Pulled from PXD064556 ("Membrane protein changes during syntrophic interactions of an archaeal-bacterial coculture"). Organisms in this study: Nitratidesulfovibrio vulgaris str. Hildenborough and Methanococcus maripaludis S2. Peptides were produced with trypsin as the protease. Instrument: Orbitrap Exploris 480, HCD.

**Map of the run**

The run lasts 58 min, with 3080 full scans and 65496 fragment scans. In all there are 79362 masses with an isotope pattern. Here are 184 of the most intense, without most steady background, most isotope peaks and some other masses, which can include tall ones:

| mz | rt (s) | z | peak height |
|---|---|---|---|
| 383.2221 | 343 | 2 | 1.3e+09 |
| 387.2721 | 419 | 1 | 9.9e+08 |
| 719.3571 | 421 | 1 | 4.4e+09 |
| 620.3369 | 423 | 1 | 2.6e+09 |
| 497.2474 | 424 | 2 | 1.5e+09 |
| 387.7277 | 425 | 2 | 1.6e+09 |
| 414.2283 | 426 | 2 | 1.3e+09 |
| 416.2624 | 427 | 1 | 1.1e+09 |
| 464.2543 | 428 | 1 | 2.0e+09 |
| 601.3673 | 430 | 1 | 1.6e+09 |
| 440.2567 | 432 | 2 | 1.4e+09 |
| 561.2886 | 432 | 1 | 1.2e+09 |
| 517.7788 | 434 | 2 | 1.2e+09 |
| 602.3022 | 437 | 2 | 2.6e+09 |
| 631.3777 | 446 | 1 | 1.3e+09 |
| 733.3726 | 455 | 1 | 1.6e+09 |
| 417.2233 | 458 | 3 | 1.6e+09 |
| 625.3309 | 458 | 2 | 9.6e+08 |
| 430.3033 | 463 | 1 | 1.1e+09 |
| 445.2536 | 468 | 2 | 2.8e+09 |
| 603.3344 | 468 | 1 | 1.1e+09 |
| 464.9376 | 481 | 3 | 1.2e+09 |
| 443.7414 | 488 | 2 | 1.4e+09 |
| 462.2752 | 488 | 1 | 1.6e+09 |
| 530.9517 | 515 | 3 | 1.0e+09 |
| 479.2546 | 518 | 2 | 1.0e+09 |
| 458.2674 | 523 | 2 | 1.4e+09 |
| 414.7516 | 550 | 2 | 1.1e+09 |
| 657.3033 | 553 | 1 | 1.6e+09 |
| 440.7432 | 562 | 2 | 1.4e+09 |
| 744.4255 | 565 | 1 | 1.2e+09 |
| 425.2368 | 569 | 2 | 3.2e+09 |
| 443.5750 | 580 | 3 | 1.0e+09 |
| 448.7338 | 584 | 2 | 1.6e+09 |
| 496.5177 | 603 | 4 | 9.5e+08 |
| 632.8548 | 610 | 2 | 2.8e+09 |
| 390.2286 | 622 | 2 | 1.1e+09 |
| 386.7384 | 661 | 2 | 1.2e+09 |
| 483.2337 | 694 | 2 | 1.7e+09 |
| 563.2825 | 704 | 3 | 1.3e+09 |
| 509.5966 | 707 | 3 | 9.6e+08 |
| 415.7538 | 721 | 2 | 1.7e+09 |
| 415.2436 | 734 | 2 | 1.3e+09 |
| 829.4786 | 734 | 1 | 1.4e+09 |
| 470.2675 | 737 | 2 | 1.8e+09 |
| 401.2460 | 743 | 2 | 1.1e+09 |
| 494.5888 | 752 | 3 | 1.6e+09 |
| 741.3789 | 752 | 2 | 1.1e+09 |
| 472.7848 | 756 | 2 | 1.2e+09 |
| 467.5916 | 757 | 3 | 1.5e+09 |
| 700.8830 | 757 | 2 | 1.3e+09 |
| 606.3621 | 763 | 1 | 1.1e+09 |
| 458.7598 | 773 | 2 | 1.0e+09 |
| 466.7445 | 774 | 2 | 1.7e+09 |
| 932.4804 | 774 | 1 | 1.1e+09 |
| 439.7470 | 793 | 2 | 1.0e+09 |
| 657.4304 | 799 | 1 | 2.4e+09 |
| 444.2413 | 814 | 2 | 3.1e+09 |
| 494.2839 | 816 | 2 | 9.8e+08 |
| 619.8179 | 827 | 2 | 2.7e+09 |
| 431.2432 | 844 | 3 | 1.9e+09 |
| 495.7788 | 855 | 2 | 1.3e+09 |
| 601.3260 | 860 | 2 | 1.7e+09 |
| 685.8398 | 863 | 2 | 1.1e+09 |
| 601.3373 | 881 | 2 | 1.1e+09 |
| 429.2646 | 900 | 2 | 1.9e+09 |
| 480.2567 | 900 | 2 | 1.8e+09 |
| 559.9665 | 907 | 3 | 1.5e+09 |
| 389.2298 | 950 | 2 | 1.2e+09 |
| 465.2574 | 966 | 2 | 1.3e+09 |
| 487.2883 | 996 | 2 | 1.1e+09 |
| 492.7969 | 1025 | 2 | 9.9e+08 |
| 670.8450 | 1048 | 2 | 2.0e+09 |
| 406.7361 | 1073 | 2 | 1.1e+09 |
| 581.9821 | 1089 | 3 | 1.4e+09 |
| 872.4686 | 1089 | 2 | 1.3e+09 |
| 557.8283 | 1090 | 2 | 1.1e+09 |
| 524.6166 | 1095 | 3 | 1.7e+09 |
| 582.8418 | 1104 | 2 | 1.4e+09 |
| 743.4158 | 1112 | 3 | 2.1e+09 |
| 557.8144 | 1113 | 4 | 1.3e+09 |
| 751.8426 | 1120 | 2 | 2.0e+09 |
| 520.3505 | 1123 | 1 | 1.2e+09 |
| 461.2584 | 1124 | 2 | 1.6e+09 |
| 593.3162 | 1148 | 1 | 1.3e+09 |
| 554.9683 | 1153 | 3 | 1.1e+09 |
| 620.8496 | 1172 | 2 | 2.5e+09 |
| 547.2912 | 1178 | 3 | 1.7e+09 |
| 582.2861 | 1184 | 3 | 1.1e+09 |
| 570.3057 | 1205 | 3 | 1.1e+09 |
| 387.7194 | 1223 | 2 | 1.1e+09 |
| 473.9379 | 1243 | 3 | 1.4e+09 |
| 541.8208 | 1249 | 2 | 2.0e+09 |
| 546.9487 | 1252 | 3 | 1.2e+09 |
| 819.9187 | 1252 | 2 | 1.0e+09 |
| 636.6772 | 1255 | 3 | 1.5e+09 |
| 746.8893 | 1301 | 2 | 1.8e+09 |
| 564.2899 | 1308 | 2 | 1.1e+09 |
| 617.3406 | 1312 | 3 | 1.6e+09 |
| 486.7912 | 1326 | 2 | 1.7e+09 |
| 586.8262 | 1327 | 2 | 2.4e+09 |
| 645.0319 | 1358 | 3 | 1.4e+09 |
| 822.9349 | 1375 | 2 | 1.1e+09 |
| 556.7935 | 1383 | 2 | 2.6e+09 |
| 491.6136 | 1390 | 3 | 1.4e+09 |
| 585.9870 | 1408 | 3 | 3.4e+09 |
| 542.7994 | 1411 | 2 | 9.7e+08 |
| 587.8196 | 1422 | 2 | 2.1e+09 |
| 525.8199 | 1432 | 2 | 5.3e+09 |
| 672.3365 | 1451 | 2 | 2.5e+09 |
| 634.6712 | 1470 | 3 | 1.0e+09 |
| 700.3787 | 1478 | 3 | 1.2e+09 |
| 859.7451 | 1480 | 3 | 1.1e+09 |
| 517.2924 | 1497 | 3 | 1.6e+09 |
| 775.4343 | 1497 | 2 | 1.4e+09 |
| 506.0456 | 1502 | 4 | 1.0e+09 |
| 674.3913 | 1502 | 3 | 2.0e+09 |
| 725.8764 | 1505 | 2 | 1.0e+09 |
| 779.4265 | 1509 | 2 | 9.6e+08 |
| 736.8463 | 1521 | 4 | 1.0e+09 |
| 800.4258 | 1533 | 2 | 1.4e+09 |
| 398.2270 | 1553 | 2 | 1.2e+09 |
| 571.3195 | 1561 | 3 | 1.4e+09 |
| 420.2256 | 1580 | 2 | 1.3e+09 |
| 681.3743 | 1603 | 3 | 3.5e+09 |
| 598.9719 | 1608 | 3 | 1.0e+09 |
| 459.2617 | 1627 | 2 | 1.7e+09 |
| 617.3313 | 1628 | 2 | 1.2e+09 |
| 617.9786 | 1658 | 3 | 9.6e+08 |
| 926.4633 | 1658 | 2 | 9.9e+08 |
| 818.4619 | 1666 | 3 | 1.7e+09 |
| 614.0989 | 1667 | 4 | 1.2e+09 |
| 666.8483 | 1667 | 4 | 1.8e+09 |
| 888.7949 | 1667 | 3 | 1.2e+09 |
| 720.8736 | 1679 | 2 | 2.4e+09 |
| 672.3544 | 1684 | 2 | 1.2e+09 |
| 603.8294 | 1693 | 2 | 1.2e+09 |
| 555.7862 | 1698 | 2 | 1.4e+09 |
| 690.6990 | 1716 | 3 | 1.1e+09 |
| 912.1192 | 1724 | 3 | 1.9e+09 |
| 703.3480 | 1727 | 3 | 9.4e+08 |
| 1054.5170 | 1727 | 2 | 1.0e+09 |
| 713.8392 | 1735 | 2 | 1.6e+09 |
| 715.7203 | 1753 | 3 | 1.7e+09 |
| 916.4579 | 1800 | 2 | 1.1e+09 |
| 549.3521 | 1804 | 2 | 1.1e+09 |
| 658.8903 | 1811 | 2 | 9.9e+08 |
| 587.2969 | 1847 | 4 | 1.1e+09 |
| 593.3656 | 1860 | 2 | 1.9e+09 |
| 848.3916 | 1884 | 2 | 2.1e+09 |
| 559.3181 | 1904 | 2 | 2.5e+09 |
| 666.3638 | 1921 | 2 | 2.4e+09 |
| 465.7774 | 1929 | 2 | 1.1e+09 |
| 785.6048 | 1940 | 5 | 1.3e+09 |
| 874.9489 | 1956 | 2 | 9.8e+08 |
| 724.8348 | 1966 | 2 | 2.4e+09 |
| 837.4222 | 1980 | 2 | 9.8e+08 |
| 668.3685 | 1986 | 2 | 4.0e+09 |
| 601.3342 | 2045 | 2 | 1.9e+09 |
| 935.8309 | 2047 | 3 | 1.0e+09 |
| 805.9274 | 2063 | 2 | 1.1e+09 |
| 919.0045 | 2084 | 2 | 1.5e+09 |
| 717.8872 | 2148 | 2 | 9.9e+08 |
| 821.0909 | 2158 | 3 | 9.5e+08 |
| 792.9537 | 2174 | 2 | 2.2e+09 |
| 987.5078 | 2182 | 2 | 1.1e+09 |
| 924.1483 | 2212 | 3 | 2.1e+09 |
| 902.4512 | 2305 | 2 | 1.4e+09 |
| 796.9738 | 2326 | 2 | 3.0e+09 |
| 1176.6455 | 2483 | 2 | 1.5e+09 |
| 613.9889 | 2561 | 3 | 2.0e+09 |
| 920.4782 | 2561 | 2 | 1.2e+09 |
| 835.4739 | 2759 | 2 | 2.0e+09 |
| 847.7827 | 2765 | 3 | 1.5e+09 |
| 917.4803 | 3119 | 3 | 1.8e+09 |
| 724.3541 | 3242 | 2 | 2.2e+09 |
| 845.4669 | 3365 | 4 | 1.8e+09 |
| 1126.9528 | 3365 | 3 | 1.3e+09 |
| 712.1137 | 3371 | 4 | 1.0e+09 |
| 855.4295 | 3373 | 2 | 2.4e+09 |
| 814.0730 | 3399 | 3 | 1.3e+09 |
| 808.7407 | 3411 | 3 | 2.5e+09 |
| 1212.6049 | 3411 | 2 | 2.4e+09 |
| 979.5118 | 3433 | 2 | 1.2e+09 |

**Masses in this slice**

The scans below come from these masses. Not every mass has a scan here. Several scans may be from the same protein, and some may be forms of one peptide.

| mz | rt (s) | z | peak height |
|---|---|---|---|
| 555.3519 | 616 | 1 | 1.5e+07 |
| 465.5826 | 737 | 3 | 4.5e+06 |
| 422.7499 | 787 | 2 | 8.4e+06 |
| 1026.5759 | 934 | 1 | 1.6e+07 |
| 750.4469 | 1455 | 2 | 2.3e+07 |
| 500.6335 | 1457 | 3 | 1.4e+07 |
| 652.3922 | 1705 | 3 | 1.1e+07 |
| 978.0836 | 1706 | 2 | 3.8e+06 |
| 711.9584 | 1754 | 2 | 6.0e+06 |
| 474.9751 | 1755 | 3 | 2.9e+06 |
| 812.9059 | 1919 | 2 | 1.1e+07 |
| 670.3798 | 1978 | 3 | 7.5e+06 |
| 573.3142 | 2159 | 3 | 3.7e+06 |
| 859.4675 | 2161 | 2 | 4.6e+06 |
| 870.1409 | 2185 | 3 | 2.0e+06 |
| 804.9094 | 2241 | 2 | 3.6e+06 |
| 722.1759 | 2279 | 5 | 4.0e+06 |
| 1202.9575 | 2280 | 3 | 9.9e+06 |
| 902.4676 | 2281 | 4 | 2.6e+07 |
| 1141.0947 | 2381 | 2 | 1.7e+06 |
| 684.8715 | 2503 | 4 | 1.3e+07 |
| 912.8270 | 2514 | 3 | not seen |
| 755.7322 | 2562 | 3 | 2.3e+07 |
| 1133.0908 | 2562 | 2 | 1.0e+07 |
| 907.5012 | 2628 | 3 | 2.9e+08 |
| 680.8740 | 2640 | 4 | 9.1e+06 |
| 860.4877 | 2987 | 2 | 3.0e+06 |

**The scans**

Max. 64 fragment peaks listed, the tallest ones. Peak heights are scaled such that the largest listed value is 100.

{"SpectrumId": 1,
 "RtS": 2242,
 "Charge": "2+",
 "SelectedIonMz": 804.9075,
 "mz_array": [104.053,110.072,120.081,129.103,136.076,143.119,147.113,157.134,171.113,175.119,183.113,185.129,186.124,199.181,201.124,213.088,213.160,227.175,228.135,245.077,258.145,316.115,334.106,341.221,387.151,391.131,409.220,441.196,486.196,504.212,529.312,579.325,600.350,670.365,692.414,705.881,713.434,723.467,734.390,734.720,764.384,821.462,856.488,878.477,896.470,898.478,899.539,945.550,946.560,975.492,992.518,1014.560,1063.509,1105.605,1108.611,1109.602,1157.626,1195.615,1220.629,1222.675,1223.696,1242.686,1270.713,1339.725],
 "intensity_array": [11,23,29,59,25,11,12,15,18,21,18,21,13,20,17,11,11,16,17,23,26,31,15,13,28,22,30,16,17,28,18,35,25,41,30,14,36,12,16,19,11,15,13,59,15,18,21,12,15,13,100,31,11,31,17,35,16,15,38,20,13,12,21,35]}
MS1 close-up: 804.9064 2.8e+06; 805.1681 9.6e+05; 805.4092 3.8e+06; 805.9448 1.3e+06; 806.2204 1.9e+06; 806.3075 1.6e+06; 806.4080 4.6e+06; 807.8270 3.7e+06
Hits:
1) IGSMDINGELGISFR: 99%
Interpreted peaks: 175.119 = y1; 409.220 = y3; 579.325 = y5; 692.414 = y6; 821.462 = y7; 878.477 = y8; 992.518 = y9; 1105.605 = y10; 1220.629 = y11; 171.113 = b2; 258.145 = b3; 504.212 = b5; 975.492 = y9-17; 143.119 = a2; 334.106 = int. SMD; 391.131 = int. GSMD; 104.053 = imm. M; 120.081 = imm. F

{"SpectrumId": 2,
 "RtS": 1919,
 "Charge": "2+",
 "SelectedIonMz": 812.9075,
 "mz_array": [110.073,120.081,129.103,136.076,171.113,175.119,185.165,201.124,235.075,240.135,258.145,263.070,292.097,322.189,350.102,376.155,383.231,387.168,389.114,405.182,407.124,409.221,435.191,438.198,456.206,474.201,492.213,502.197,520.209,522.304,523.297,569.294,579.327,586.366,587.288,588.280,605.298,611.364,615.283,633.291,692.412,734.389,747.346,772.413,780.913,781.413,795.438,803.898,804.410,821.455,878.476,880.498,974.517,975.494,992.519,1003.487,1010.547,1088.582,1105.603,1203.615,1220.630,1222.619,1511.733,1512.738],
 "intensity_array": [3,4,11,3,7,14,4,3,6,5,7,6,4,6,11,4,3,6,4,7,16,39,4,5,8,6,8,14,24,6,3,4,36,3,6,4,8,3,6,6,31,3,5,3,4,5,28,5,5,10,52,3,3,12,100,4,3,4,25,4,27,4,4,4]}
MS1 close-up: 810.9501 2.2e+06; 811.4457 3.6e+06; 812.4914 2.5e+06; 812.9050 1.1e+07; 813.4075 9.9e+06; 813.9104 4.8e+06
Against scan 1, this peptide measures about 16.00 Da heavier. Shared peaks include scan 1's y3, y5, y6, y7, y8, y9, y10 and y11. Shifted by that mass: scan 1's b5 to 520.209.
Hits:
1) IGSM[Oxidation]DINGELGISFR: 99%
Interpreted peaks: 175.119 = y1; 322.189 = y2; 409.221 = y3; 522.304 = y4; 579.327 = y5; 692.412 = y6; 821.455 = y7; 878.476 = y8; 992.519 = y9; 1105.603 = y10; 1220.630 = y11; 1511.733 = y14; 171.113 = b2; 258.145 = b3; 405.182 = b4; 520.209 = b5; 633.291 = b6; 974.517 = y9-18; 975.494 = y9-17; 1088.582 = y10-17; 1203.615 = y11-17; 240.135 = b3-18; 387.168 = b4-18; 502.197 = b5-18; 569.294 = b6-64; 615.283 = b6-18; 492.213 = a5; 605.298 = a6; 803.898 = prec-18^2; 201.124 = int. IS; 235.075 = int. SM[Oxidation]; 263.070 = int. M[Oxidation]D; 292.097 = int. GSM[Oxidation]; 350.102 = int. SM[Oxidation]D; 376.155 = int. M[Oxidation]DI; 407.124 = int. GSM[Oxidation]D; 120.081 = imm. F; 1512.738 = y14 isotope

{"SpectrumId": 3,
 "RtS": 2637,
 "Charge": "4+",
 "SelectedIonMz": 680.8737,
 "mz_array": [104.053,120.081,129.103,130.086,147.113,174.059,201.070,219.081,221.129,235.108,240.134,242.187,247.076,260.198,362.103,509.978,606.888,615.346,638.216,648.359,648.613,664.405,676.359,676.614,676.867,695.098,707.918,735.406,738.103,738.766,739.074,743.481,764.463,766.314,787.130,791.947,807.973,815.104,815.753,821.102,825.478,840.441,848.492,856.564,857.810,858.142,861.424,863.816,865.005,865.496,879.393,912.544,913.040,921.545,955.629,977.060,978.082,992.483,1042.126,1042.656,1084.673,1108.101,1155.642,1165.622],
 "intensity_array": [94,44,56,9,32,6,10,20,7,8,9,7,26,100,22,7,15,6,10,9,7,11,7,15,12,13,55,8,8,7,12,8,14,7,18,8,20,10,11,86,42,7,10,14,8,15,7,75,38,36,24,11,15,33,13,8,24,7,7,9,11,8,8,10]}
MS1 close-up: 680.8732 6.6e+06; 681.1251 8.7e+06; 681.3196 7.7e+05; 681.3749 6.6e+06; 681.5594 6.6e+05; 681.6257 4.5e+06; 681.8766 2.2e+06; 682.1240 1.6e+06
Hits:
1) MDDFEKIINSLSDKEVILRVDLK: 99%
Interpreted peaks: 147.113 = y1; 260.198 = y2; 743.481 = y6; 856.564 = y7; 955.629 = y8; 1084.673 = y9; 606.888 = y10^2; 664.405 = y11^2; 707.918 = y12^2; 764.463 = y13^2; 509.978 = y13^3; 807.973 = y14^2; 865.005 = y15^2; 921.545 = y16^2; 978.082 = y17^2; 1042.126 = y18^2; 695.098 = y18^3; 738.103 = y19^3; 787.130 = y20^3; 825.478 = y21^3; 863.816 = y22^3; 247.076 = b2; 362.103 = b3; 638.216 = b5; 766.314 = b6; 879.393 = b7; 992.483 = b8; 821.102 = b21^3; 129.103 = y1-18; 130.086 = y1-17; 242.187 = y2-18; 912.544 = y16-18^2; 913.040 = y16-17^2; 219.081 = a2; 676.359 = prec-18^4; 676.614 = prec-17^4; 104.053 = imm. M; 120.081 = imm. F; 676.867 = prec-17^4 isotope

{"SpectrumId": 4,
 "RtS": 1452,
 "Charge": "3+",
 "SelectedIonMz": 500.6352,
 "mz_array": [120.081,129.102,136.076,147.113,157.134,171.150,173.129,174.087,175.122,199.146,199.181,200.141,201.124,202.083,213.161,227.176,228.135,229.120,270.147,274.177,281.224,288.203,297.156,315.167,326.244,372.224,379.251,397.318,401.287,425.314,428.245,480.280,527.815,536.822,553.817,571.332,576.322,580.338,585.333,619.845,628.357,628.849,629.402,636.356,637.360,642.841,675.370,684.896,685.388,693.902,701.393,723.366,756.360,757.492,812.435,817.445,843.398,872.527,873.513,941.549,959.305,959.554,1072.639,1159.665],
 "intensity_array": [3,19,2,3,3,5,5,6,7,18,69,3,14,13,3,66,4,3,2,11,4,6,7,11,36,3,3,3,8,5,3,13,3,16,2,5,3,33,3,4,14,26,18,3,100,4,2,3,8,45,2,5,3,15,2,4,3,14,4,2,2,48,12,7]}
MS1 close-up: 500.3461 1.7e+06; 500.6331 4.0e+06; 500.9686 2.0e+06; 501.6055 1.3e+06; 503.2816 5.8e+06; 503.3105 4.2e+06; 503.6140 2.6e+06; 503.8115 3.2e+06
Hits:
1) IINSLSDKEVILR: 99%
Interpreted peaks: 175.122 = y1; 288.203 = y2; 401.287 = y3; 629.402 = y5; 757.492 = y6; 379.251 = y6^2; 872.527 = y7; 959.554 = y8; 480.280 = y8^2; 1072.639 = y9; 536.822 = y9^2; 1159.665 = y10; 580.338 = y10^2; 637.360 = y11^2; 693.902 = y12^2; 227.176 = b2; 428.245 = b4; 941.549 = y8-18; 527.815 = y9-18^2; 571.332 = y10-18^2; 628.849 = y11-17^2; 684.896 = y12-18^2; 685.388 = y12-17^2; 199.181 = a2; 173.129 = int. SL-28; 174.087 = int. NS-28; 200.141 = int. IN-28; 201.124 = int. SL; 202.083 = int. NS; 213.161 = int. VI; 228.135 = int. IN; 229.120 = int. EV; 297.156 = int. INS-18; 315.167 = int. INS; 326.244 = int. VIL

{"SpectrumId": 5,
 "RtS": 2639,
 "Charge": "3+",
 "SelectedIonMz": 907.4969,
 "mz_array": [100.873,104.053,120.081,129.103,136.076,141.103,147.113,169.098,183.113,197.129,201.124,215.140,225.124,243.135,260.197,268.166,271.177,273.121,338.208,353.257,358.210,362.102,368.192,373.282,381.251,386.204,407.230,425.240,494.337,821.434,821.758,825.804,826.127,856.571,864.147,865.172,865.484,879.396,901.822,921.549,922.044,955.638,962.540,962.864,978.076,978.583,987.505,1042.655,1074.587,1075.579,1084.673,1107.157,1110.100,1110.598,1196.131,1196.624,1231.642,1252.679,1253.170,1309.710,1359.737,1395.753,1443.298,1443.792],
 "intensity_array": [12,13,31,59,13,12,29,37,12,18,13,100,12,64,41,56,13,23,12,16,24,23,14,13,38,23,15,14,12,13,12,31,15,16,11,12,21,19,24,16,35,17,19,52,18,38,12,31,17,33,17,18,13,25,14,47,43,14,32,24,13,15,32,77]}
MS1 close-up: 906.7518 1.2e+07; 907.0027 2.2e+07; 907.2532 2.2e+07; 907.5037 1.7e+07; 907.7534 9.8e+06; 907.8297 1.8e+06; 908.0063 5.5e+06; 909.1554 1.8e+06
The same neutral mass as scan 3, at another charge and at about the same time. The peaks in common include scan 3's b7, y1, y2, y7, y8, y9, y16^2 and y17^2.
Hits:
1) MDDFEKIINSLSDKEVILRVDLK: 90%
Interpreted peaks: 147.113 = y1; 260.197 = y2; 856.571 = y7; 955.638 = y8; 1084.673 = y9; 921.549 = y16^2; 978.076 = y17^2; 362.102 = b3; 879.396 = b7; 129.103 = y1-18; 901.822 = prec-17^3; 104.053 = imm. M; 120.081 = imm. F; 978.583 = y17^2 isotope

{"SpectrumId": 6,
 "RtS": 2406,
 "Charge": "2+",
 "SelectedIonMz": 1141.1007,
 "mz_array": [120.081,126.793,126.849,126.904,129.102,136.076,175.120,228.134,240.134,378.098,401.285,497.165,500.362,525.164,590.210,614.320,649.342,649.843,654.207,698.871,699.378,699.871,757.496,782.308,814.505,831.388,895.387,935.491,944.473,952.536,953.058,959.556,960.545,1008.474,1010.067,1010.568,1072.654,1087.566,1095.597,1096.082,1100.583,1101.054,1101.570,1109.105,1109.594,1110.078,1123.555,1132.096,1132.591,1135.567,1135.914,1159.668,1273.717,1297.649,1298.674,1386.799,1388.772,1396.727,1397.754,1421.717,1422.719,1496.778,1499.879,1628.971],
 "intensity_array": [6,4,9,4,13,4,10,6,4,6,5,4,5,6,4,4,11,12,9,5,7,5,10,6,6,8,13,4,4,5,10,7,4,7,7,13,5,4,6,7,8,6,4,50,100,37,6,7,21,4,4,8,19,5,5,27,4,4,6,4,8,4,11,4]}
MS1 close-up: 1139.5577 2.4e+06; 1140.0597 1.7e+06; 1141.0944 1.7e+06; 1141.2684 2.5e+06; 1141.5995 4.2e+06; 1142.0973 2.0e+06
Relative to scan 4, this peptide measures about 781.30 Da heavier. The peaks in common include scan 4's y1, y3, y6, y8, y9 and y10. Shifted by that mass: scan 4's b2 to 1008.474 (b8 here).
Hits:
1) M[Oxidation]DDFEKIINSLSDKEVILR: 99%
Interpreted peaks: 175.120 = y1; 401.285 = y3; 500.362 = y4; 757.496 = y6; 959.556 = y8; 1072.654 = y9; 1159.668 = y10; 1273.717 = y11; 1386.799 = y12; 1499.879 = y13; 814.505 = y14^2; 952.536 = y16^2; 1010.067 = y17^2; 378.098 = b3; 525.164 = b4; 654.207 = b5; 782.308 = b6; 895.387 = b7; 1008.474 = b8; 590.210 = b5-64; 831.388 = b7-64; 944.473 = b8-64; 1132.096 = prec-18^2; 1132.591 = prec-17^2; 120.081 = imm. F; 1010.568 = y17^2 isotope

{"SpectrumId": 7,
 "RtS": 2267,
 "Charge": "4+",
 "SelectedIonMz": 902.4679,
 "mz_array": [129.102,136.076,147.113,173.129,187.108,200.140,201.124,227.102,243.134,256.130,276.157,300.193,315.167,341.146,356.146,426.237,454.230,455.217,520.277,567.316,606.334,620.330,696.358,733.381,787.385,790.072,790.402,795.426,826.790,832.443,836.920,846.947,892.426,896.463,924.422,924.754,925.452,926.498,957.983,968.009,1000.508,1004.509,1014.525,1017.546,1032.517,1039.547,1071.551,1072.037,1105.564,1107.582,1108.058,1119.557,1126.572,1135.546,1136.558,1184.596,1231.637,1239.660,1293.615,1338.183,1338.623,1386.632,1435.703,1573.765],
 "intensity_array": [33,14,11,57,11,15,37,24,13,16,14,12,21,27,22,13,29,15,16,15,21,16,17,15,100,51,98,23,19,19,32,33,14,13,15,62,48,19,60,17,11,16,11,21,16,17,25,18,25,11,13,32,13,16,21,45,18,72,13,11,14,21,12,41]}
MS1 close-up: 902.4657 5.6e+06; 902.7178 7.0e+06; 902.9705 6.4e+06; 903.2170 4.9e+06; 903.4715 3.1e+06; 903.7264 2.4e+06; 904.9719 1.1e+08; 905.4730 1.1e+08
Hits:
1) SINPEKKAEEIPENIIEVPEEVSEAAEKVEEK: 90%
Interpreted peaks: 147.113 = y1; 276.157 = y2; 832.443 = y7; 1032.517 = y9; 1119.557 = y10; 1573.765 = y14; 787.385 = y14^2; 836.920 = y15^2; 957.983 = y17^2; 1014.525 = y18^2; 1071.551 = y19^2; 1184.596 = y21^2; 790.072 = y21^3; 201.124 = b2; 315.167 = b3; 1126.572 = b10; 1239.660 = b11; 620.330 = b11^2; 733.381 = b13^2; 790.402 = b14^2; 846.947 = b15^2; 968.009 = b17^2; 1017.546 = b18^2; 129.102 = y1-18; 426.237 = b8-17^2; 173.129 = a2; 187.108 = int. VS; 200.140 = int. KA; 227.102 = int. PE; 243.134 = int. EI; 341.146 = int. NPE; 356.146 = int. PEE; 454.230 = int. INPE; 455.217 = int. EVPE; 567.316 = int. PENII; 696.358 = int. PENIIE
Probable co-eluting peptide: SPAIAASAMATVDELSGGR (2+), giving 256.130 = b3; 1004.509 = y10; 1135.546 = y11; 1293.615 = y13

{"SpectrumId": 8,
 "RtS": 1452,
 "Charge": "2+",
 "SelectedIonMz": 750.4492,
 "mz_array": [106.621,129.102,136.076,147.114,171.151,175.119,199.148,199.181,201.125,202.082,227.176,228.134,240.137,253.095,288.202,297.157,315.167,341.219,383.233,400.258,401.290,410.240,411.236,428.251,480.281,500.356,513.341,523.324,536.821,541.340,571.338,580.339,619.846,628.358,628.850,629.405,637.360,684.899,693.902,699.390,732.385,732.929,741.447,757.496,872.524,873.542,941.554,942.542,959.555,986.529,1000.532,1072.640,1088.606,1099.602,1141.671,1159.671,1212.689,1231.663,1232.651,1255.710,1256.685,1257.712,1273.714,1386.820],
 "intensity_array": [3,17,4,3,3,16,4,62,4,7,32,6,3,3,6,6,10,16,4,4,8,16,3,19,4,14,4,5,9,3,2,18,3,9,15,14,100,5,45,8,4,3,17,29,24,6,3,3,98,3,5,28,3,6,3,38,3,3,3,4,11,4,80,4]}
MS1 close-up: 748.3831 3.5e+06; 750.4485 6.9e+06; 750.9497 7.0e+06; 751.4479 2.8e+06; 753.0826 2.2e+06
Same neutral mass as scan 4, in a different charge state and at about the same time. The peaks in common include that scan's y8, y8^2, y9, y9^2, y10, y10^2, y11^2 and y12^2.
Hits:
1) IINSLSDKEVILR: 99%
Interpreted peaks: 175.119 = y1; 288.202 = y2; 401.290 = y3; 500.356 = y4; 629.405 = y5; 757.496 = y6; 872.524 = y7; 959.555 = y8; 480.281 = y8^2; 1072.640 = y9; 536.821 = y9^2; 1159.671 = y10; 580.339 = y10^2; 1273.714 = y11; 637.360 = y11^2; 693.902 = y12^2; 227.176 = b2; 341.219 = b3; 428.251 = b4; 541.340 = b5; 1000.532 = b9; 1099.602 = b10; 1212.689 = b11; 571.338 = y10-18^2; 1255.710 = y11-18; 1256.685 = y11-17; 628.850 = y11-17^2; 684.899 = y12-18^2; 410.240 = b4-18; 523.324 = b5-18; 199.181 = a2; 400.258 = a4; 513.341 = a5; 741.447 = prec-18^2; 201.125 = int. SL; 202.082 = int. NS; 228.134 = int. IN; 297.157 = int. INS-18; 315.167 = int. INS

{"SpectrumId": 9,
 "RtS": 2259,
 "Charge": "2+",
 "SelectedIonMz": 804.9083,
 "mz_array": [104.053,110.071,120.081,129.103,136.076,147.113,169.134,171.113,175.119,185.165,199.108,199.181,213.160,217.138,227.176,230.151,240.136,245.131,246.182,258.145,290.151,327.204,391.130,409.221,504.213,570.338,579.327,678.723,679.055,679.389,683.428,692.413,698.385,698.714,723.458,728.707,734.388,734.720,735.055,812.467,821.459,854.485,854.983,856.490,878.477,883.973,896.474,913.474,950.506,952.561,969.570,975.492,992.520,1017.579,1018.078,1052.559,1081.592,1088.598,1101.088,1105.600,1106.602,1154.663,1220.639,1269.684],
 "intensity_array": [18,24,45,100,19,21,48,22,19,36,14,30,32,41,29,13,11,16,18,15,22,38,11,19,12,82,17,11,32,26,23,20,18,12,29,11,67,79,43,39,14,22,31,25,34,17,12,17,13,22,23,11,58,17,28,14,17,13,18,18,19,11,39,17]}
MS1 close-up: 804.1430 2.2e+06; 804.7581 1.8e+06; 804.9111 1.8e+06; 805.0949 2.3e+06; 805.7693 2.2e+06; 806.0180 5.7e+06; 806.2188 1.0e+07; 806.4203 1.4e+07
Same precursor as scan 1 and at about the same time. The peaks in common include scan 1's y3, y5, y6, y7, y8, y9, y10 and y11.
Hits:
1) IGSMDINGELGISFR: 99%
Interpreted peaks: 175.119 = y1; 409.221 = y3; 579.327 = y5; 692.413 = y6; 821.459 = y7; 878.477 = y8; 992.520 = y9; 1105.600 = y10; 1220.639 = y11; 171.113 = b2; 258.145 = b3; 504.213 = b5; 975.492 = y9-17; 240.136 = b3-18; 230.151 = a3; 391.130 = int. GSMD; 104.053 = imm. M; 120.081 = imm. F; 1106.602 = y10 isotope

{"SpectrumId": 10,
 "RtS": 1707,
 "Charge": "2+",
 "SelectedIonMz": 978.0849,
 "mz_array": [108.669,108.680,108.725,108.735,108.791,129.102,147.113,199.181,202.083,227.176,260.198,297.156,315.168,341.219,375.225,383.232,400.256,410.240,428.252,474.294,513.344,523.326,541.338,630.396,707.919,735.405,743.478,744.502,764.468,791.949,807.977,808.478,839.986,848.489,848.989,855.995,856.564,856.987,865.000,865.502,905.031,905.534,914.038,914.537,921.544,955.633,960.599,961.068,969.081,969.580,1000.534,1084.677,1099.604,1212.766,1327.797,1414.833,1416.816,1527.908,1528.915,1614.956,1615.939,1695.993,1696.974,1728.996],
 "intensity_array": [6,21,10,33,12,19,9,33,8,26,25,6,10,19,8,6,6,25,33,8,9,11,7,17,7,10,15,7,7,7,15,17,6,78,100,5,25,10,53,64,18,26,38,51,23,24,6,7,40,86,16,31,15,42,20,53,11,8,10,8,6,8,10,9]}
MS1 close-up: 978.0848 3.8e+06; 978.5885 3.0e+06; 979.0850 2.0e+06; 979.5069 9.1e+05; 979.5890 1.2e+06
Against scan 8, this peptide measures about 455.27 Da heavier. Shared peaks include that scan's b2, b3, b4, b5, b9 and b10. Shifted by that mass: scan 8's y1 to 630.396 (y5 here), y2 to 743.478 (y6 here), y3 to 856.564 (y7 here), y4 to 955.633 (y8 here), y5 to 1084.677 (y9 here).
Hits:
1) IINSLSDKEVILRVDLK: 99%
Interpreted peaks: 147.113 = y1; 260.198 = y2; 375.225 = y3; 474.294 = y4; 630.396 = y5; 743.478 = y6; 856.564 = y7; 955.633 = y8; 1084.677 = y9; 1212.766 = y10; 1327.797 = y11; 1414.833 = y12; 707.919 = y12^2; 1527.908 = y13; 764.468 = y13^2; 1614.956 = y14; 807.977 = y14^2; 1728.996 = y15; 865.000 = y15^2; 921.544 = y16^2; 227.176 = b2; 341.219 = b3; 428.252 = b4; 541.338 = b5; 1000.534 = b9; 1099.604 = b10; 848.489 = b15^2; 905.031 = b16^2; 129.102 = y1-18; 855.995 = y15-18^2; 410.240 = b4-18; 523.326 = b5-18; 199.181 = a2; 400.256 = a4; 513.344 = a5; 969.081 = prec-18^2; 969.580 = prec-17^2; 202.083 = int. NS; 297.156 = int. INS-18; 315.168 = int. INS; 808.478 = y14^2 isotope; 848.989 = b15^2 isotope; 865.502 = y15^2 isotope; 905.534 = b16^2 isotope; 1528.915 = y13 isotope

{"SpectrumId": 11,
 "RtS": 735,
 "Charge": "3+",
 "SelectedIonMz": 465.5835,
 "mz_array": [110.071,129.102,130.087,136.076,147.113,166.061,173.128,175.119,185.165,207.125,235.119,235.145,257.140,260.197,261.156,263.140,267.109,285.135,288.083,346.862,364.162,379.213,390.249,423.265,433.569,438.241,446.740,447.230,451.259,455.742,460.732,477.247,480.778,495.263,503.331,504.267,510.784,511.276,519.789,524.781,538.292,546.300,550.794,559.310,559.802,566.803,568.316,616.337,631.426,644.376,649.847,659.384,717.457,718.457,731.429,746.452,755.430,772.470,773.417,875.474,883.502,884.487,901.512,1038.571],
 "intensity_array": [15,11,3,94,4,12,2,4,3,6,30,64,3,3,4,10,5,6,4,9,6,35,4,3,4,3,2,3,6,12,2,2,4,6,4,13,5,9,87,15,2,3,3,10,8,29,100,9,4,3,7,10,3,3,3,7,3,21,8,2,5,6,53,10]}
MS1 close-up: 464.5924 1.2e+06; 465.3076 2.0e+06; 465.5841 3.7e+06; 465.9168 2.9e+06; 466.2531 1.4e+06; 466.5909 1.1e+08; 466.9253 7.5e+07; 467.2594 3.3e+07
Hits: no reliable match

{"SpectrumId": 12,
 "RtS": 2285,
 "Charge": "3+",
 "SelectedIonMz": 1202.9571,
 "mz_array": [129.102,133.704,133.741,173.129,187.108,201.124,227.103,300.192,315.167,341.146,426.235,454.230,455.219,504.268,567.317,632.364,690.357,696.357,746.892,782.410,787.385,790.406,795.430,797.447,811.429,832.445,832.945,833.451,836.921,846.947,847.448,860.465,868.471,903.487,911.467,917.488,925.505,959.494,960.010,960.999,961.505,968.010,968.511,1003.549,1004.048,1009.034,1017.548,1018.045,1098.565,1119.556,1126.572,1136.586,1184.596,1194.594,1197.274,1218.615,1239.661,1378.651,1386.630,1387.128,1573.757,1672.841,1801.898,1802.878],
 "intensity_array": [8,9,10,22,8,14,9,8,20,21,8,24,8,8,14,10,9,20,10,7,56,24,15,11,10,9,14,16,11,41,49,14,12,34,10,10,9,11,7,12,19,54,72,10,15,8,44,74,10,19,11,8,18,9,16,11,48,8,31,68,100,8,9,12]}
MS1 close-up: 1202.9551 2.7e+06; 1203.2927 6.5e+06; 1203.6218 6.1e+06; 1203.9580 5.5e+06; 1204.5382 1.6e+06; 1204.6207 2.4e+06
The same neutral mass as scan 7, in a different charge state and at about the same time. The peaks in common include that scan's b17^2, b18^2, y7, y10, y14, y14^2, y15^2 and y21^2.
Hits:
1) SINPEKKAEEIPENIIEVPEEVSEAAEKVEEK: 99%
Interpreted peaks: 504.268 = y4; 632.364 = y5; 832.445 = y7; 903.487 = y8; 1119.556 = y10; 1218.615 = y11; 1573.757 = y14; 787.385 = y14^2; 1672.841 = y15; 836.921 = y15^2; 1184.596 = y21^2; 201.124 = b2; 315.167 = b3; 797.447 = b7; 1126.572 = b10; 1239.661 = b11; 790.406 = b14^2; 846.947 = b15^2; 968.010 = b17^2; 1017.548 = b18^2; 129.102 = y1-18; 426.235 = b8-17^2; 959.494 = b17-17^2; 1009.034 = b18-17^2; 173.129 = a2; 1197.274 = prec-17^3; 187.108 = int. VS; 227.103 = int. PE; 341.146 = int. NPE; 454.230 = int. INPE; 567.317 = int. PENII; 696.357 = int. PENIIE; 847.448 = b15^2 isotope; 968.511 = b17^2 isotope; 1018.045 = b18^2 isotope

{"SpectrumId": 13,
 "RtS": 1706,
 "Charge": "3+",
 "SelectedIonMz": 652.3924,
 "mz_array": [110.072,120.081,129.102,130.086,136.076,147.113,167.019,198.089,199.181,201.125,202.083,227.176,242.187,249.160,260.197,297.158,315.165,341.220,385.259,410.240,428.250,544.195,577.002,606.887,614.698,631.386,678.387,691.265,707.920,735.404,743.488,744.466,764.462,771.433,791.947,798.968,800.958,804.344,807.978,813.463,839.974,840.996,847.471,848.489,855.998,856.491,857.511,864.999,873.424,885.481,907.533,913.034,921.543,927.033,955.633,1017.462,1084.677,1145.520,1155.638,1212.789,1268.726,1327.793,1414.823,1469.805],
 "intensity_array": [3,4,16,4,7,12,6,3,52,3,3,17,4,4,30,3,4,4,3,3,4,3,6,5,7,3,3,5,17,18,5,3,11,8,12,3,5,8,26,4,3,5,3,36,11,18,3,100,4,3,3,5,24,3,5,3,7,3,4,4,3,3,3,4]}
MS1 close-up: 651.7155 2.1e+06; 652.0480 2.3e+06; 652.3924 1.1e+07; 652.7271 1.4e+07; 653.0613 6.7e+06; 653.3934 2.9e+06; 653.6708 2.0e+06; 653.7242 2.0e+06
The same neutral mass as scan 10, in a different charge state and at about the same time. Shared peaks include that scan's y9, y11, y12, y12^2, y13^2, y14^2, y15^2 and y16^2.
Hits:
1) IINSLSDKEVILRVDLK: 99%
Interpreted peaks: 147.113 = y1; 260.197 = y2; 743.488 = y6; 955.633 = y8; 1084.677 = y9; 606.887 = y10^2; 1327.793 = y11; 1414.823 = y12; 707.920 = y12^2; 764.462 = y13^2; 807.978 = y14^2; 864.999 = y15^2; 577.002 = y15^3; 921.543 = y16^2; 614.698 = y16^3; 227.176 = b2; 341.220 = b3; 428.250 = b4; 848.489 = b15^2; 129.102 = y1-18; 130.086 = y1-17; 242.187 = y2-18; 798.968 = y14-18^2; 855.998 = y15-18^2; 856.491 = y15-17^2; 913.034 = y16-17^2; 410.240 = b4-18; 839.974 = b15-17^2; 199.181 = a2; 201.125 = int. SL; 202.083 = int. NS; 297.158 = int. INS-18; 315.165 = int. INS

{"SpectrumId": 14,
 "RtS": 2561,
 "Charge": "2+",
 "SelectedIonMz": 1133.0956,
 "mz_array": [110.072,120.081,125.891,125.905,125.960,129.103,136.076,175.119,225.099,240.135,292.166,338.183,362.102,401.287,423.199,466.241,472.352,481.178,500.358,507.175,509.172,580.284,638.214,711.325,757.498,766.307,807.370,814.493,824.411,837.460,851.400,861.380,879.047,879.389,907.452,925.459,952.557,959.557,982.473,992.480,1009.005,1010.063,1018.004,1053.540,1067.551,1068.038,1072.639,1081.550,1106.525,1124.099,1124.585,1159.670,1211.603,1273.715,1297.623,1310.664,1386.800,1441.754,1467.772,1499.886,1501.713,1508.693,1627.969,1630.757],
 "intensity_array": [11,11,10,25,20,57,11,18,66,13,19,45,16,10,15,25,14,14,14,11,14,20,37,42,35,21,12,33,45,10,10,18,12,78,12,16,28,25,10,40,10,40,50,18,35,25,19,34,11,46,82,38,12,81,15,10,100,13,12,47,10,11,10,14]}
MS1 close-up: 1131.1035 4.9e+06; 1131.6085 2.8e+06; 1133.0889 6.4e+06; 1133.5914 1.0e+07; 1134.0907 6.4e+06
Compared with scan 6, the neutral mass is about 16.01 Da lighter. The peaks in common include that scan's y9, y10, y11, y12, y13, y14^2, y16^2 and y17^2. Moved by the same mass: that scan's b6 to 766.307, b7 to 879.389, b8 to 992.480.
Hits:
1) MDDFEKIINSLSDKEVILR: 99%
Interpreted peaks: 175.119 = y1; 401.287 = y3; 500.358 = y4; 757.498 = y6; 959.557 = y8; 1072.639 = y9; 1159.670 = y10; 1273.715 = y11; 1386.800 = y12; 1499.886 = y13; 1627.969 = y14; 814.493 = y14^2; 952.557 = y16^2; 1010.063 = y17^2; 362.102 = b3; 509.172 = b4; 638.214 = b5; 766.307 = b6; 879.389 = b7; 992.480 = b8; 1106.525 = b9; 1508.693 = b13; 861.380 = b7-18; 481.178 = a4; 851.400 = a7; 1124.099 = prec-18^2; 1124.585 = prec-17^2; 507.175 = int. DDFE; 120.081 = imm. F

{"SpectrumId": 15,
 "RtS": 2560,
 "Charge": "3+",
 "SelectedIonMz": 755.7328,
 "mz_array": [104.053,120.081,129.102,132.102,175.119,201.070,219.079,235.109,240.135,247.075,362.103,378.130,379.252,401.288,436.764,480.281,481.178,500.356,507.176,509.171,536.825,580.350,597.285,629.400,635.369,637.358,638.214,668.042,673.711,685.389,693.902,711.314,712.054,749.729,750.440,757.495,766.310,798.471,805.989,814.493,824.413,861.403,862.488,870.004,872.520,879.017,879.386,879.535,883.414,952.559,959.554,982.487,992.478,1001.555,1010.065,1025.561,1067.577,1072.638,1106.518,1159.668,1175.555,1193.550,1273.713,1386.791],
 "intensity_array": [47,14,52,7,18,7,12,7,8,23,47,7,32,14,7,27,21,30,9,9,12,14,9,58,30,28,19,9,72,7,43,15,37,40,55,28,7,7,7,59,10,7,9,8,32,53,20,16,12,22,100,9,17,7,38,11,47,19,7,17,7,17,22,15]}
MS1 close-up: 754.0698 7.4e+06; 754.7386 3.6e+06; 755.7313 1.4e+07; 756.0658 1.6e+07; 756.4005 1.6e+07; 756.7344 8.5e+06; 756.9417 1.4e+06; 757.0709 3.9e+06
Same neutral mass as scan 14, in a different charge state and at about the same time. Recurring here: that scan's y6, y8, y9, y10, y11, y12, y14^2 and y17^2.
Hits:
1) MDDFEKIINSLSDKEVILR: 99%
Interpreted peaks: 175.119 = y1; 401.288 = y3; 500.356 = y4; 629.400 = y5; 757.495 = y6; 379.252 = y6^2; 872.520 = y7; 436.764 = y7^2; 959.554 = y8; 480.281 = y8^2; 1072.638 = y9; 536.825 = y9^2; 1159.668 = y10; 1273.713 = y11; 637.358 = y11^2; 1386.791 = y12; 693.902 = y12^2; 750.440 = y13^2; 814.493 = y14^2; 879.017 = y15^2; 635.369 = y16^3; 1010.065 = y17^2; 673.711 = y17^3; 1067.577 = y18^2; 712.054 = y18^3; 247.075 = b2; 362.103 = b3; 509.171 = b4; 638.214 = b5; 766.310 = b6; 879.386 = b7; 992.478 = b8; 1106.518 = b9; 1193.550 = b10; 597.285 = b10^2; 883.414 = b15^2; 685.389 = y12-17^2; 870.004 = y15-18^2; 1001.555 = y17-17^2; 1175.555 = b10-18; 219.079 = a2; 481.178 = a4; 749.729 = prec-18^3; 378.130 = int. DDF; 507.176 = int. DDFE; 104.053 = imm. M; 120.081 = imm. F

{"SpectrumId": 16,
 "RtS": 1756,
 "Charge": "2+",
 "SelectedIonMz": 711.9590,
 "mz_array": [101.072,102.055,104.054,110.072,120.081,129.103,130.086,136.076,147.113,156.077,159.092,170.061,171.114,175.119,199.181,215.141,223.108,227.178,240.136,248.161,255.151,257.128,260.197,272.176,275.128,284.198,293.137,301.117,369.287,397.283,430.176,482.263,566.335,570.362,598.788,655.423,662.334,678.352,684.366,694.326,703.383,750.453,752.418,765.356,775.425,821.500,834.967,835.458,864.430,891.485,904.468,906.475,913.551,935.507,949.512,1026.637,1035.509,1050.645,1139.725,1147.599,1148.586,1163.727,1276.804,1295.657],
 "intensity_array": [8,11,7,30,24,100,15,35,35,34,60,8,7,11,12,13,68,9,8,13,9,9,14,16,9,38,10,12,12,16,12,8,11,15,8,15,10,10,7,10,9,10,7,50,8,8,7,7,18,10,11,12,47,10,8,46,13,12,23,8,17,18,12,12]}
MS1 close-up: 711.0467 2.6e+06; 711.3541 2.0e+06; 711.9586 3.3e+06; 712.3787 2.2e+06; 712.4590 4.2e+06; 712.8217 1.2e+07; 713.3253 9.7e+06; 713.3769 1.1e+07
Hits:
1) IGIILGTRPEIIK: 99%
Interpreted peaks: 147.113 = y1; 260.197 = y2; 913.551 = y8; 1026.637 = y9; 1139.725 = y10; 570.362 = y10^2; 655.423 = y12^2; 171.114 = b2; 284.198 = b3; 397.283 = b4; 1050.645 = b10; 1163.727 = b11; 1276.804 = b12; 129.103 = y1-18; 130.086 = y1-17; 369.287 = a4; 102.055 = imm. E
Probable co-eluting peptide: KFLMEIGIDETK (2+), giving 248.161 = y2; 775.425 = y7; 904.468 = y8; 1035.509 = y9; 1295.657 = y11

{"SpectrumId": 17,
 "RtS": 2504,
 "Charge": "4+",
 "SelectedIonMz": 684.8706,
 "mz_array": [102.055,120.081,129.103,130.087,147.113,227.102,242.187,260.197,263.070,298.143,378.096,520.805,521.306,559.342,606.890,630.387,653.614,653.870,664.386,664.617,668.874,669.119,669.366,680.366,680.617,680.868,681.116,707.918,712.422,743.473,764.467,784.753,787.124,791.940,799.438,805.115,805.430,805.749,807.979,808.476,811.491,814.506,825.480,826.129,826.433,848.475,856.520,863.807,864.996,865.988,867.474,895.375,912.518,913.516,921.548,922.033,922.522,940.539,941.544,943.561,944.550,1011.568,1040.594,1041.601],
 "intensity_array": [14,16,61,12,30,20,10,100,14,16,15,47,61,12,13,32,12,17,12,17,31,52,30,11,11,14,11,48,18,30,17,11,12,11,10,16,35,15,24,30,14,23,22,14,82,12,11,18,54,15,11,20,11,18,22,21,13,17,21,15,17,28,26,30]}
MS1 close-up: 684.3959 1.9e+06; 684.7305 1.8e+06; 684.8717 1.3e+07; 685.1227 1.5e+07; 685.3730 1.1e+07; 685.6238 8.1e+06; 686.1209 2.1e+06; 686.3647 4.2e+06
Compared with scan 5, this peptide measures about 15.98 Da heavier. The peaks in common include that scan's y1, y2 and y16^2. Moved by the same mass: scan 5's b3 to 378.096, b7 to 895.375.
Hits:
1) M[Oxidation]DDFEKIINSLSDKEVILRVDLK: 99%
Interpreted peaks: 147.113 = y1; 260.197 = y2; 630.387 = y5; 743.473 = y6; 606.890 = y10^2; 707.918 = y12^2; 764.467 = y13^2; 807.979 = y14^2; 864.996 = y15^2; 921.548 = y16^2; 787.124 = y20^3; 825.480 = y21^3; 863.807 = y22^3; 263.070 = b2; 378.096 = b3; 895.375 = b7; 826.433 = b21^3; 129.103 = y1-18; 130.087 = y1-17; 912.518 = y16-18^2; 680.366 = prec-18^4; 680.617 = prec-17^4; 102.055 = imm. E; 120.081 = imm. F; 680.868 = prec-17^4 isotope; 681.116 = prec-17^4 2nd isotope; 808.476 = y14^2 isotope
Probable co-eluting peptide: LKIEEVVEAPEAIALEVAK (3+), giving 242.187 = b2; 559.342 = y5; 712.422 = b6; 811.491 = b7; 814.506 = y8; 940.539 = b8; 1011.568 = b9; 1040.594 = y10

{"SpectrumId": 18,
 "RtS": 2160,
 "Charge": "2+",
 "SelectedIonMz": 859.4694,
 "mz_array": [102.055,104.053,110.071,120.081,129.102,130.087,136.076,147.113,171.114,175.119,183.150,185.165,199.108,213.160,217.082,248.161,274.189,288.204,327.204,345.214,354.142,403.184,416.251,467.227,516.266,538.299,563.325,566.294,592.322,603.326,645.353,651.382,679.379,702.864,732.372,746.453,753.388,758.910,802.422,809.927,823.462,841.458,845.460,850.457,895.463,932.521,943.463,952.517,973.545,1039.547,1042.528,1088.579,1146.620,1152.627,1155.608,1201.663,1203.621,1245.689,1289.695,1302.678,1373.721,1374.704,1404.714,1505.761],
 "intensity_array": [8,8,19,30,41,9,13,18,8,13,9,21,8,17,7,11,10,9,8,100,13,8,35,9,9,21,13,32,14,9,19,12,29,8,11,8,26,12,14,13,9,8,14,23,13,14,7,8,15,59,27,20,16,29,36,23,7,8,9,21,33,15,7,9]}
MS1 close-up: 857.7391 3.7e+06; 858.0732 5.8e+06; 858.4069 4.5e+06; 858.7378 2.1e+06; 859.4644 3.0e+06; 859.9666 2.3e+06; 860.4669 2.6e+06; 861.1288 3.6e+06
Hits:
1) VLTDHISEFLFAPTK: 99%
Interpreted peaks: 147.113 = y1; 248.161 = y2; 345.214 = y3; 416.251 = y4; 563.325 = y5; 823.462 = y7; 952.517 = y8; 1039.547 = y9; 1152.627 = y10; 1289.695 = y11; 645.353 = y11^2; 1404.714 = y12; 702.864 = y12^2; 1505.761 = y13; 753.388 = y13^2; 809.927 = y14^2; 213.160 = b2; 566.294 = b5; 679.379 = b6; 895.463 = b8; 1042.528 = b9; 1155.608 = b10; 1302.678 = b11; 1373.721 = b12; 129.102 = y1-18; 130.087 = y1-17; 327.204 = y3-18; 185.165 = a2; 538.299 = a5; 651.382 = a6; 850.457 = prec-18^2; 171.114 = int. PT-28; 199.108 = int. PT; 217.082 = int. TD; 354.142 = int. TDH; 467.227 = int. LTDH; 102.055 = imm. E; 110.071 = imm. H; 120.081 = imm. F

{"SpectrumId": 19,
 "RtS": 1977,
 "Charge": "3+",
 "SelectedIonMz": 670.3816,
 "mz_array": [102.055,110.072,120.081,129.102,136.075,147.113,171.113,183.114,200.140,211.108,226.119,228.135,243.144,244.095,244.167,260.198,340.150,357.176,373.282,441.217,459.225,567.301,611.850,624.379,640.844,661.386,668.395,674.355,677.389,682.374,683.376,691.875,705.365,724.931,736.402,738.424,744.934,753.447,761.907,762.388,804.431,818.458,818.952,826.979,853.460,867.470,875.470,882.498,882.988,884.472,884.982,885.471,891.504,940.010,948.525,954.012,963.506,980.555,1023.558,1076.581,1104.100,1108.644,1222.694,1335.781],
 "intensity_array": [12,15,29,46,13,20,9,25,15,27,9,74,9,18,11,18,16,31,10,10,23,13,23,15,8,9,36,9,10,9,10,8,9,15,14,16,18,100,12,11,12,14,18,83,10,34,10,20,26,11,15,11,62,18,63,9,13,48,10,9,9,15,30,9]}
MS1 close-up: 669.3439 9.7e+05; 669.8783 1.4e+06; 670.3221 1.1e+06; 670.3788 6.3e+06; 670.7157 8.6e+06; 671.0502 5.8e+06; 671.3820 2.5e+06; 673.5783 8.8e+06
Hits:
1) LNEFGLINKLENNHLIK: 99%
Interpreted peaks: 147.113 = y1; 260.198 = y2; 373.282 = y3; 624.379 = y5; 738.424 = y6; 867.470 = y7; 980.555 = y8; 1108.644 = y9; 1222.694 = y10; 611.850 = y10^2; 1335.781 = y11; 668.395 = y11^2; 724.931 = y12^2; 753.447 = y13^2; 826.979 = y14^2; 891.504 = y15^2; 948.525 = y16^2; 228.135 = b2; 357.176 = b3; 674.355 = b6; 875.470 = b15^2; 129.102 = y1-18; 744.934 = y13-17^2; 818.458 = y14-17^2; 882.498 = y15-18^2; 882.988 = y15-17^2; 940.010 = y16-17^2; 211.108 = b2-17; 340.150 = b3-17; 200.140 = a2; 171.113 = int. GL; 243.144 = int. NK; 244.095 = int. NE; 102.055 = imm. E; 110.072 = imm. H; 120.081 = imm. F

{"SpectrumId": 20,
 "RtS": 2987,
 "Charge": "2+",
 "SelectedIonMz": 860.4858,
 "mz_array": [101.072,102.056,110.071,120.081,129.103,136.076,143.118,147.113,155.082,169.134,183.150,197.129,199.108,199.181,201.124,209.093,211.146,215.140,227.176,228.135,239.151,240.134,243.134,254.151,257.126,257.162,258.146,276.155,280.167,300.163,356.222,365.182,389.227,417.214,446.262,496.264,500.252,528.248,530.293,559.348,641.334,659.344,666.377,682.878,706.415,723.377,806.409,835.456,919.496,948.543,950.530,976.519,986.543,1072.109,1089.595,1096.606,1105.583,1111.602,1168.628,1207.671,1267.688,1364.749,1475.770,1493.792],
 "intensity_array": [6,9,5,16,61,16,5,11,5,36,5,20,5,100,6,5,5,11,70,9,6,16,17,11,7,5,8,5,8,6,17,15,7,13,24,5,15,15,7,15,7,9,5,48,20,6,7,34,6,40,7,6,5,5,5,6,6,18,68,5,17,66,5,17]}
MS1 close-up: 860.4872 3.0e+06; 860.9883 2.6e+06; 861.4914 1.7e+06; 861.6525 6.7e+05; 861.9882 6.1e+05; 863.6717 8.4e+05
Hits:
1) IIEPVGYLEFLGLEK: 99%
Interpreted peaks: 147.113 = y1; 276.155 = y2; 446.262 = y4; 559.348 = y5; 706.415 = y6; 835.456 = y7; 948.543 = y8; 1111.602 = y9; 1168.628 = y10; 1267.688 = y11; 1364.749 = y12; 682.878 = y12^2; 1493.792 = y13; 227.176 = b2; 356.222 = b3; 129.103 = y1-18; 258.146 = y2-18; 1475.770 = y13-18; 199.181 = a2; 169.134 = int. PV-28; 197.129 = int. PV; 215.140 = int. IE-28; 243.134 = int. IE; 254.151 = int. PVG; 417.214 = int. PVGY; 659.344 = int. PVGYLE; 102.056 = imm. E; 120.081 = imm. F; 136.076 = imm. Y

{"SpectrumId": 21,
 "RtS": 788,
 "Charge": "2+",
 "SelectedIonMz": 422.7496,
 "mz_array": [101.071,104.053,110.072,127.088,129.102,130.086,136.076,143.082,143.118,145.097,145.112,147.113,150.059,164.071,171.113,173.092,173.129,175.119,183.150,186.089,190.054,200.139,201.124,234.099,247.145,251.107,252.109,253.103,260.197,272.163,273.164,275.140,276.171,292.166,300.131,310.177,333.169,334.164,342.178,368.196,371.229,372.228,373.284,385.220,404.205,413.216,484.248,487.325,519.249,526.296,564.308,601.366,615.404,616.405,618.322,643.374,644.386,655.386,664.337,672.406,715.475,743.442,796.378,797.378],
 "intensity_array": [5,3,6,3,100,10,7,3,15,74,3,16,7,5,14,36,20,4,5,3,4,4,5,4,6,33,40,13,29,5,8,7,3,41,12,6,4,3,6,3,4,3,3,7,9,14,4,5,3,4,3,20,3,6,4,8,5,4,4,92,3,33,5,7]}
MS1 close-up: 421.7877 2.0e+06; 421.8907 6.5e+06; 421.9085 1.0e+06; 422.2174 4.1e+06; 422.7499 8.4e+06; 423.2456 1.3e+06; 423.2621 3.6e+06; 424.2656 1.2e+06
Hits:
1) TAANNILK: 99%
Interpreted peaks: 147.113 = y1; 260.197 = y2; 373.284 = y3; 487.325 = y4; 601.366 = y5; 672.406 = y6; 743.442 = y7; 372.228 = y7^2; 173.092 = b2; 129.102 = y1-18; 130.086 = y1-17; 145.097 = a2; 300.131 = int. ANN; 342.178 = int. NNI; 413.216 = int. ANNI

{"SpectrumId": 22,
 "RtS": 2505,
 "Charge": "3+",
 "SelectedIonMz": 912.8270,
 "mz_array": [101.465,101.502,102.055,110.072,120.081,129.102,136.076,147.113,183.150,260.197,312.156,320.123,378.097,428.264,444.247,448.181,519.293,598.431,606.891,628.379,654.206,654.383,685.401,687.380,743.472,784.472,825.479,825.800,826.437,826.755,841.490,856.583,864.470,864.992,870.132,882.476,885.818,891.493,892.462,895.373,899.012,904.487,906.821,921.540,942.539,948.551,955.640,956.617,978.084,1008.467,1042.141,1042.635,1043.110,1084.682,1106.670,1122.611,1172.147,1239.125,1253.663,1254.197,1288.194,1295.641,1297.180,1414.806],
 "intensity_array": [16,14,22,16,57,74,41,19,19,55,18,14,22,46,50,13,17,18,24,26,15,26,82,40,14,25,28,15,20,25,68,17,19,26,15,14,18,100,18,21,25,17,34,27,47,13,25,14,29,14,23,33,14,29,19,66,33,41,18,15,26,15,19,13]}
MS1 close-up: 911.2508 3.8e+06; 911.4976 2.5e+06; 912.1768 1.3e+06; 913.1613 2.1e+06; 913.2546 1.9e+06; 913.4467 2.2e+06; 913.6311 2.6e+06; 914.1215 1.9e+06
The same neutral mass as scan 17, at another charge and at about the same time. The peaks in common include that scan's b3, b7, y1, y2, y6, y10^2, y15^2 and y16^2.
Hits:
1) M[Oxidation]DDFEKIINSLSDKEVILRVDLK: 99%
Interpreted peaks: 147.113 = y1; 260.197 = y2; 743.472 = y6; 955.640 = y8; 1084.682 = y9; 606.891 = y10^2; 1414.806 = y12; 864.992 = y15^2; 921.540 = y16^2; 978.084 = y17^2; 1042.141 = y18^2; 1106.670 = y19^2; 378.097 = b3; 654.206 = b5; 895.373 = b7; 1008.467 = b8; 1239.125 = b21^2; 129.102 = y1-18; 891.493 = prec-64^3; 906.821 = prec-18^3; 444.247 = int. LSDK; 102.055 = imm. E; 120.081 = imm. F; 1042.635 = y18^2 isotope

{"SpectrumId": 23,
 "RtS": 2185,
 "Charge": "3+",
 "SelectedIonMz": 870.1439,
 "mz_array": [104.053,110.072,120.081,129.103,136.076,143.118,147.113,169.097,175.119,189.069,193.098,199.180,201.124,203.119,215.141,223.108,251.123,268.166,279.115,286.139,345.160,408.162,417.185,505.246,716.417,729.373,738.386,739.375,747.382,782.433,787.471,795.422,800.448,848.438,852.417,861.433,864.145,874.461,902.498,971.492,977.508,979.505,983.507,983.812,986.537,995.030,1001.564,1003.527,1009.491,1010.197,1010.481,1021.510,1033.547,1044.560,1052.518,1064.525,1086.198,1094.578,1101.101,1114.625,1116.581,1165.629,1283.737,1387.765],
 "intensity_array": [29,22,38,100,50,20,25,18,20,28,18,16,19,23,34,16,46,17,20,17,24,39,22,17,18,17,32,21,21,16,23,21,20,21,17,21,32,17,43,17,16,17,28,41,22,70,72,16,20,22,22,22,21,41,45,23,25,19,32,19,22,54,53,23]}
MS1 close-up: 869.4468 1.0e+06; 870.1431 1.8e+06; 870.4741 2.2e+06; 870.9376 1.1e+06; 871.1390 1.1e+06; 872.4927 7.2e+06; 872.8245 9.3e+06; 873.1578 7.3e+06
Hits:
1) EGISDEKIHIVGNTIVDATIQNLK isolated at M+1: 75%
Interpreted peaks: 147.113 = y1; 716.417 = y6; 787.471 = y7; 902.498 = y8; 1001.564 = y9; 1114.625 = y10; 1009.491 = b9; 505.246 = b9^2; 747.382 = b14^2; 129.103 = y1-18; 738.386 = b14-18^2; 795.422 = b15-17^2; 1044.560 = b20-18^2; 864.145 = prec-17^3; 286.139 = int. VDA; 110.072 = imm. H

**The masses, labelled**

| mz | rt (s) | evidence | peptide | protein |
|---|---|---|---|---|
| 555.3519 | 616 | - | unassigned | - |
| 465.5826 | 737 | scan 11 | unassigned | - |
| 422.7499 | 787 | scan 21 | TAANNILK | wecB |
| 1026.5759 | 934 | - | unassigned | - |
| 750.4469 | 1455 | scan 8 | IINSLSDKEVILR | Uncharacterized protein (Q6M098) |
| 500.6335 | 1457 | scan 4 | IINSLSDKEVILR | Uncharacterized protein (Q6M098) |
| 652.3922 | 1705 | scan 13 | IINSLSDKEVILRVDLK | Uncharacterized protein (Q6M098) |
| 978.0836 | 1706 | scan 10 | IINSLSDKEVILRVDLK | Uncharacterized protein (Q6M098) |
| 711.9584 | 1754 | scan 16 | IGIILGTRPEIIK | wecB |
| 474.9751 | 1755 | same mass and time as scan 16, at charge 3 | IGIILGTRPEIIK | wecB |
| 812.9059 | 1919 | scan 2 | IGSM[Oxidation]DINGELGISFR | Uncharacterized protein (Q6M098) |
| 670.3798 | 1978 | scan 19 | LNEFGLINKLENNHLIK | wecB |
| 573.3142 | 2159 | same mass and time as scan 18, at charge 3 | VLTDHISEFLFAPTK | wecB |
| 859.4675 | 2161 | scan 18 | VLTDHISEFLFAPTK | wecB |
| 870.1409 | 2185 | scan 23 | EGISDEKIHIVGNTIVDATIQNLK isolated at M+1 (uncertain) | wecB, if the peptide is right |
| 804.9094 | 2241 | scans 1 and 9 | IGSMDINGELGISFR | Uncharacterized protein (Q6M098) |
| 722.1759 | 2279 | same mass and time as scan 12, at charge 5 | SINPEKKAEEIPENIIEVPEEVSEAAEKVEEK | Uncharacterized protein (Q6M098) |
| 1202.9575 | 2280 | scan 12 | SINPEKKAEEIPENIIEVPEEVSEAAEKVEEK | Uncharacterized protein (Q6M098) |
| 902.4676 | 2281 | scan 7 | SINPEKKAEEIPENIIEVPEEVSEAAEKVEEK | Uncharacterized protein (Q6M098) |
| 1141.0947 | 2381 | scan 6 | M[Oxidation]DDFEKIINSLSDKEVILR | Uncharacterized protein (Q6M098) |
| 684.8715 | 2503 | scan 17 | M[Oxidation]DDFEKIINSLSDKEVILRVDLK | Uncharacterized protein (Q6M098) |
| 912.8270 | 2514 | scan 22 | M[Oxidation]DDFEKIINSLSDKEVILRVDLK | Uncharacterized protein (Q6M098) |
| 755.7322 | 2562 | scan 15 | MDDFEKIINSLSDKEVILR | Uncharacterized protein (Q6M098) |
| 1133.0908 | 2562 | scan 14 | MDDFEKIINSLSDKEVILR | Uncharacterized protein (Q6M098) |
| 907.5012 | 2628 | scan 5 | MDDFEKIINSLSDKEVILRVDLK | Uncharacterized protein (Q6M098) |
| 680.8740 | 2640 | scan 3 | MDDFEKIINSLSDKEVILRVDLK | Uncharacterized protein (Q6M098) |
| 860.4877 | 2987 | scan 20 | IIEPVGYLEFLGLEK | wecB |

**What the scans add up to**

- Scans 1, 2, 3, 4, 5, 6, 7, 8, 9, 10, 12, 13, 14, 15, 17 and 22: 6 peptides of Uncharacterized protein (MMP0373, Q6M098). These scans cover residues 1-23 and 33-79 of its 82 residues.
- Scans 16, 18, 19, 20 and 21: 5 peptides of UDP-N-acetylglucosamine 2-epimerase (wecB, Q6LZC4). These scans cover residues 4-16, 133-155 and 247-278 of its 366 residues. Scan 23 may belong here too.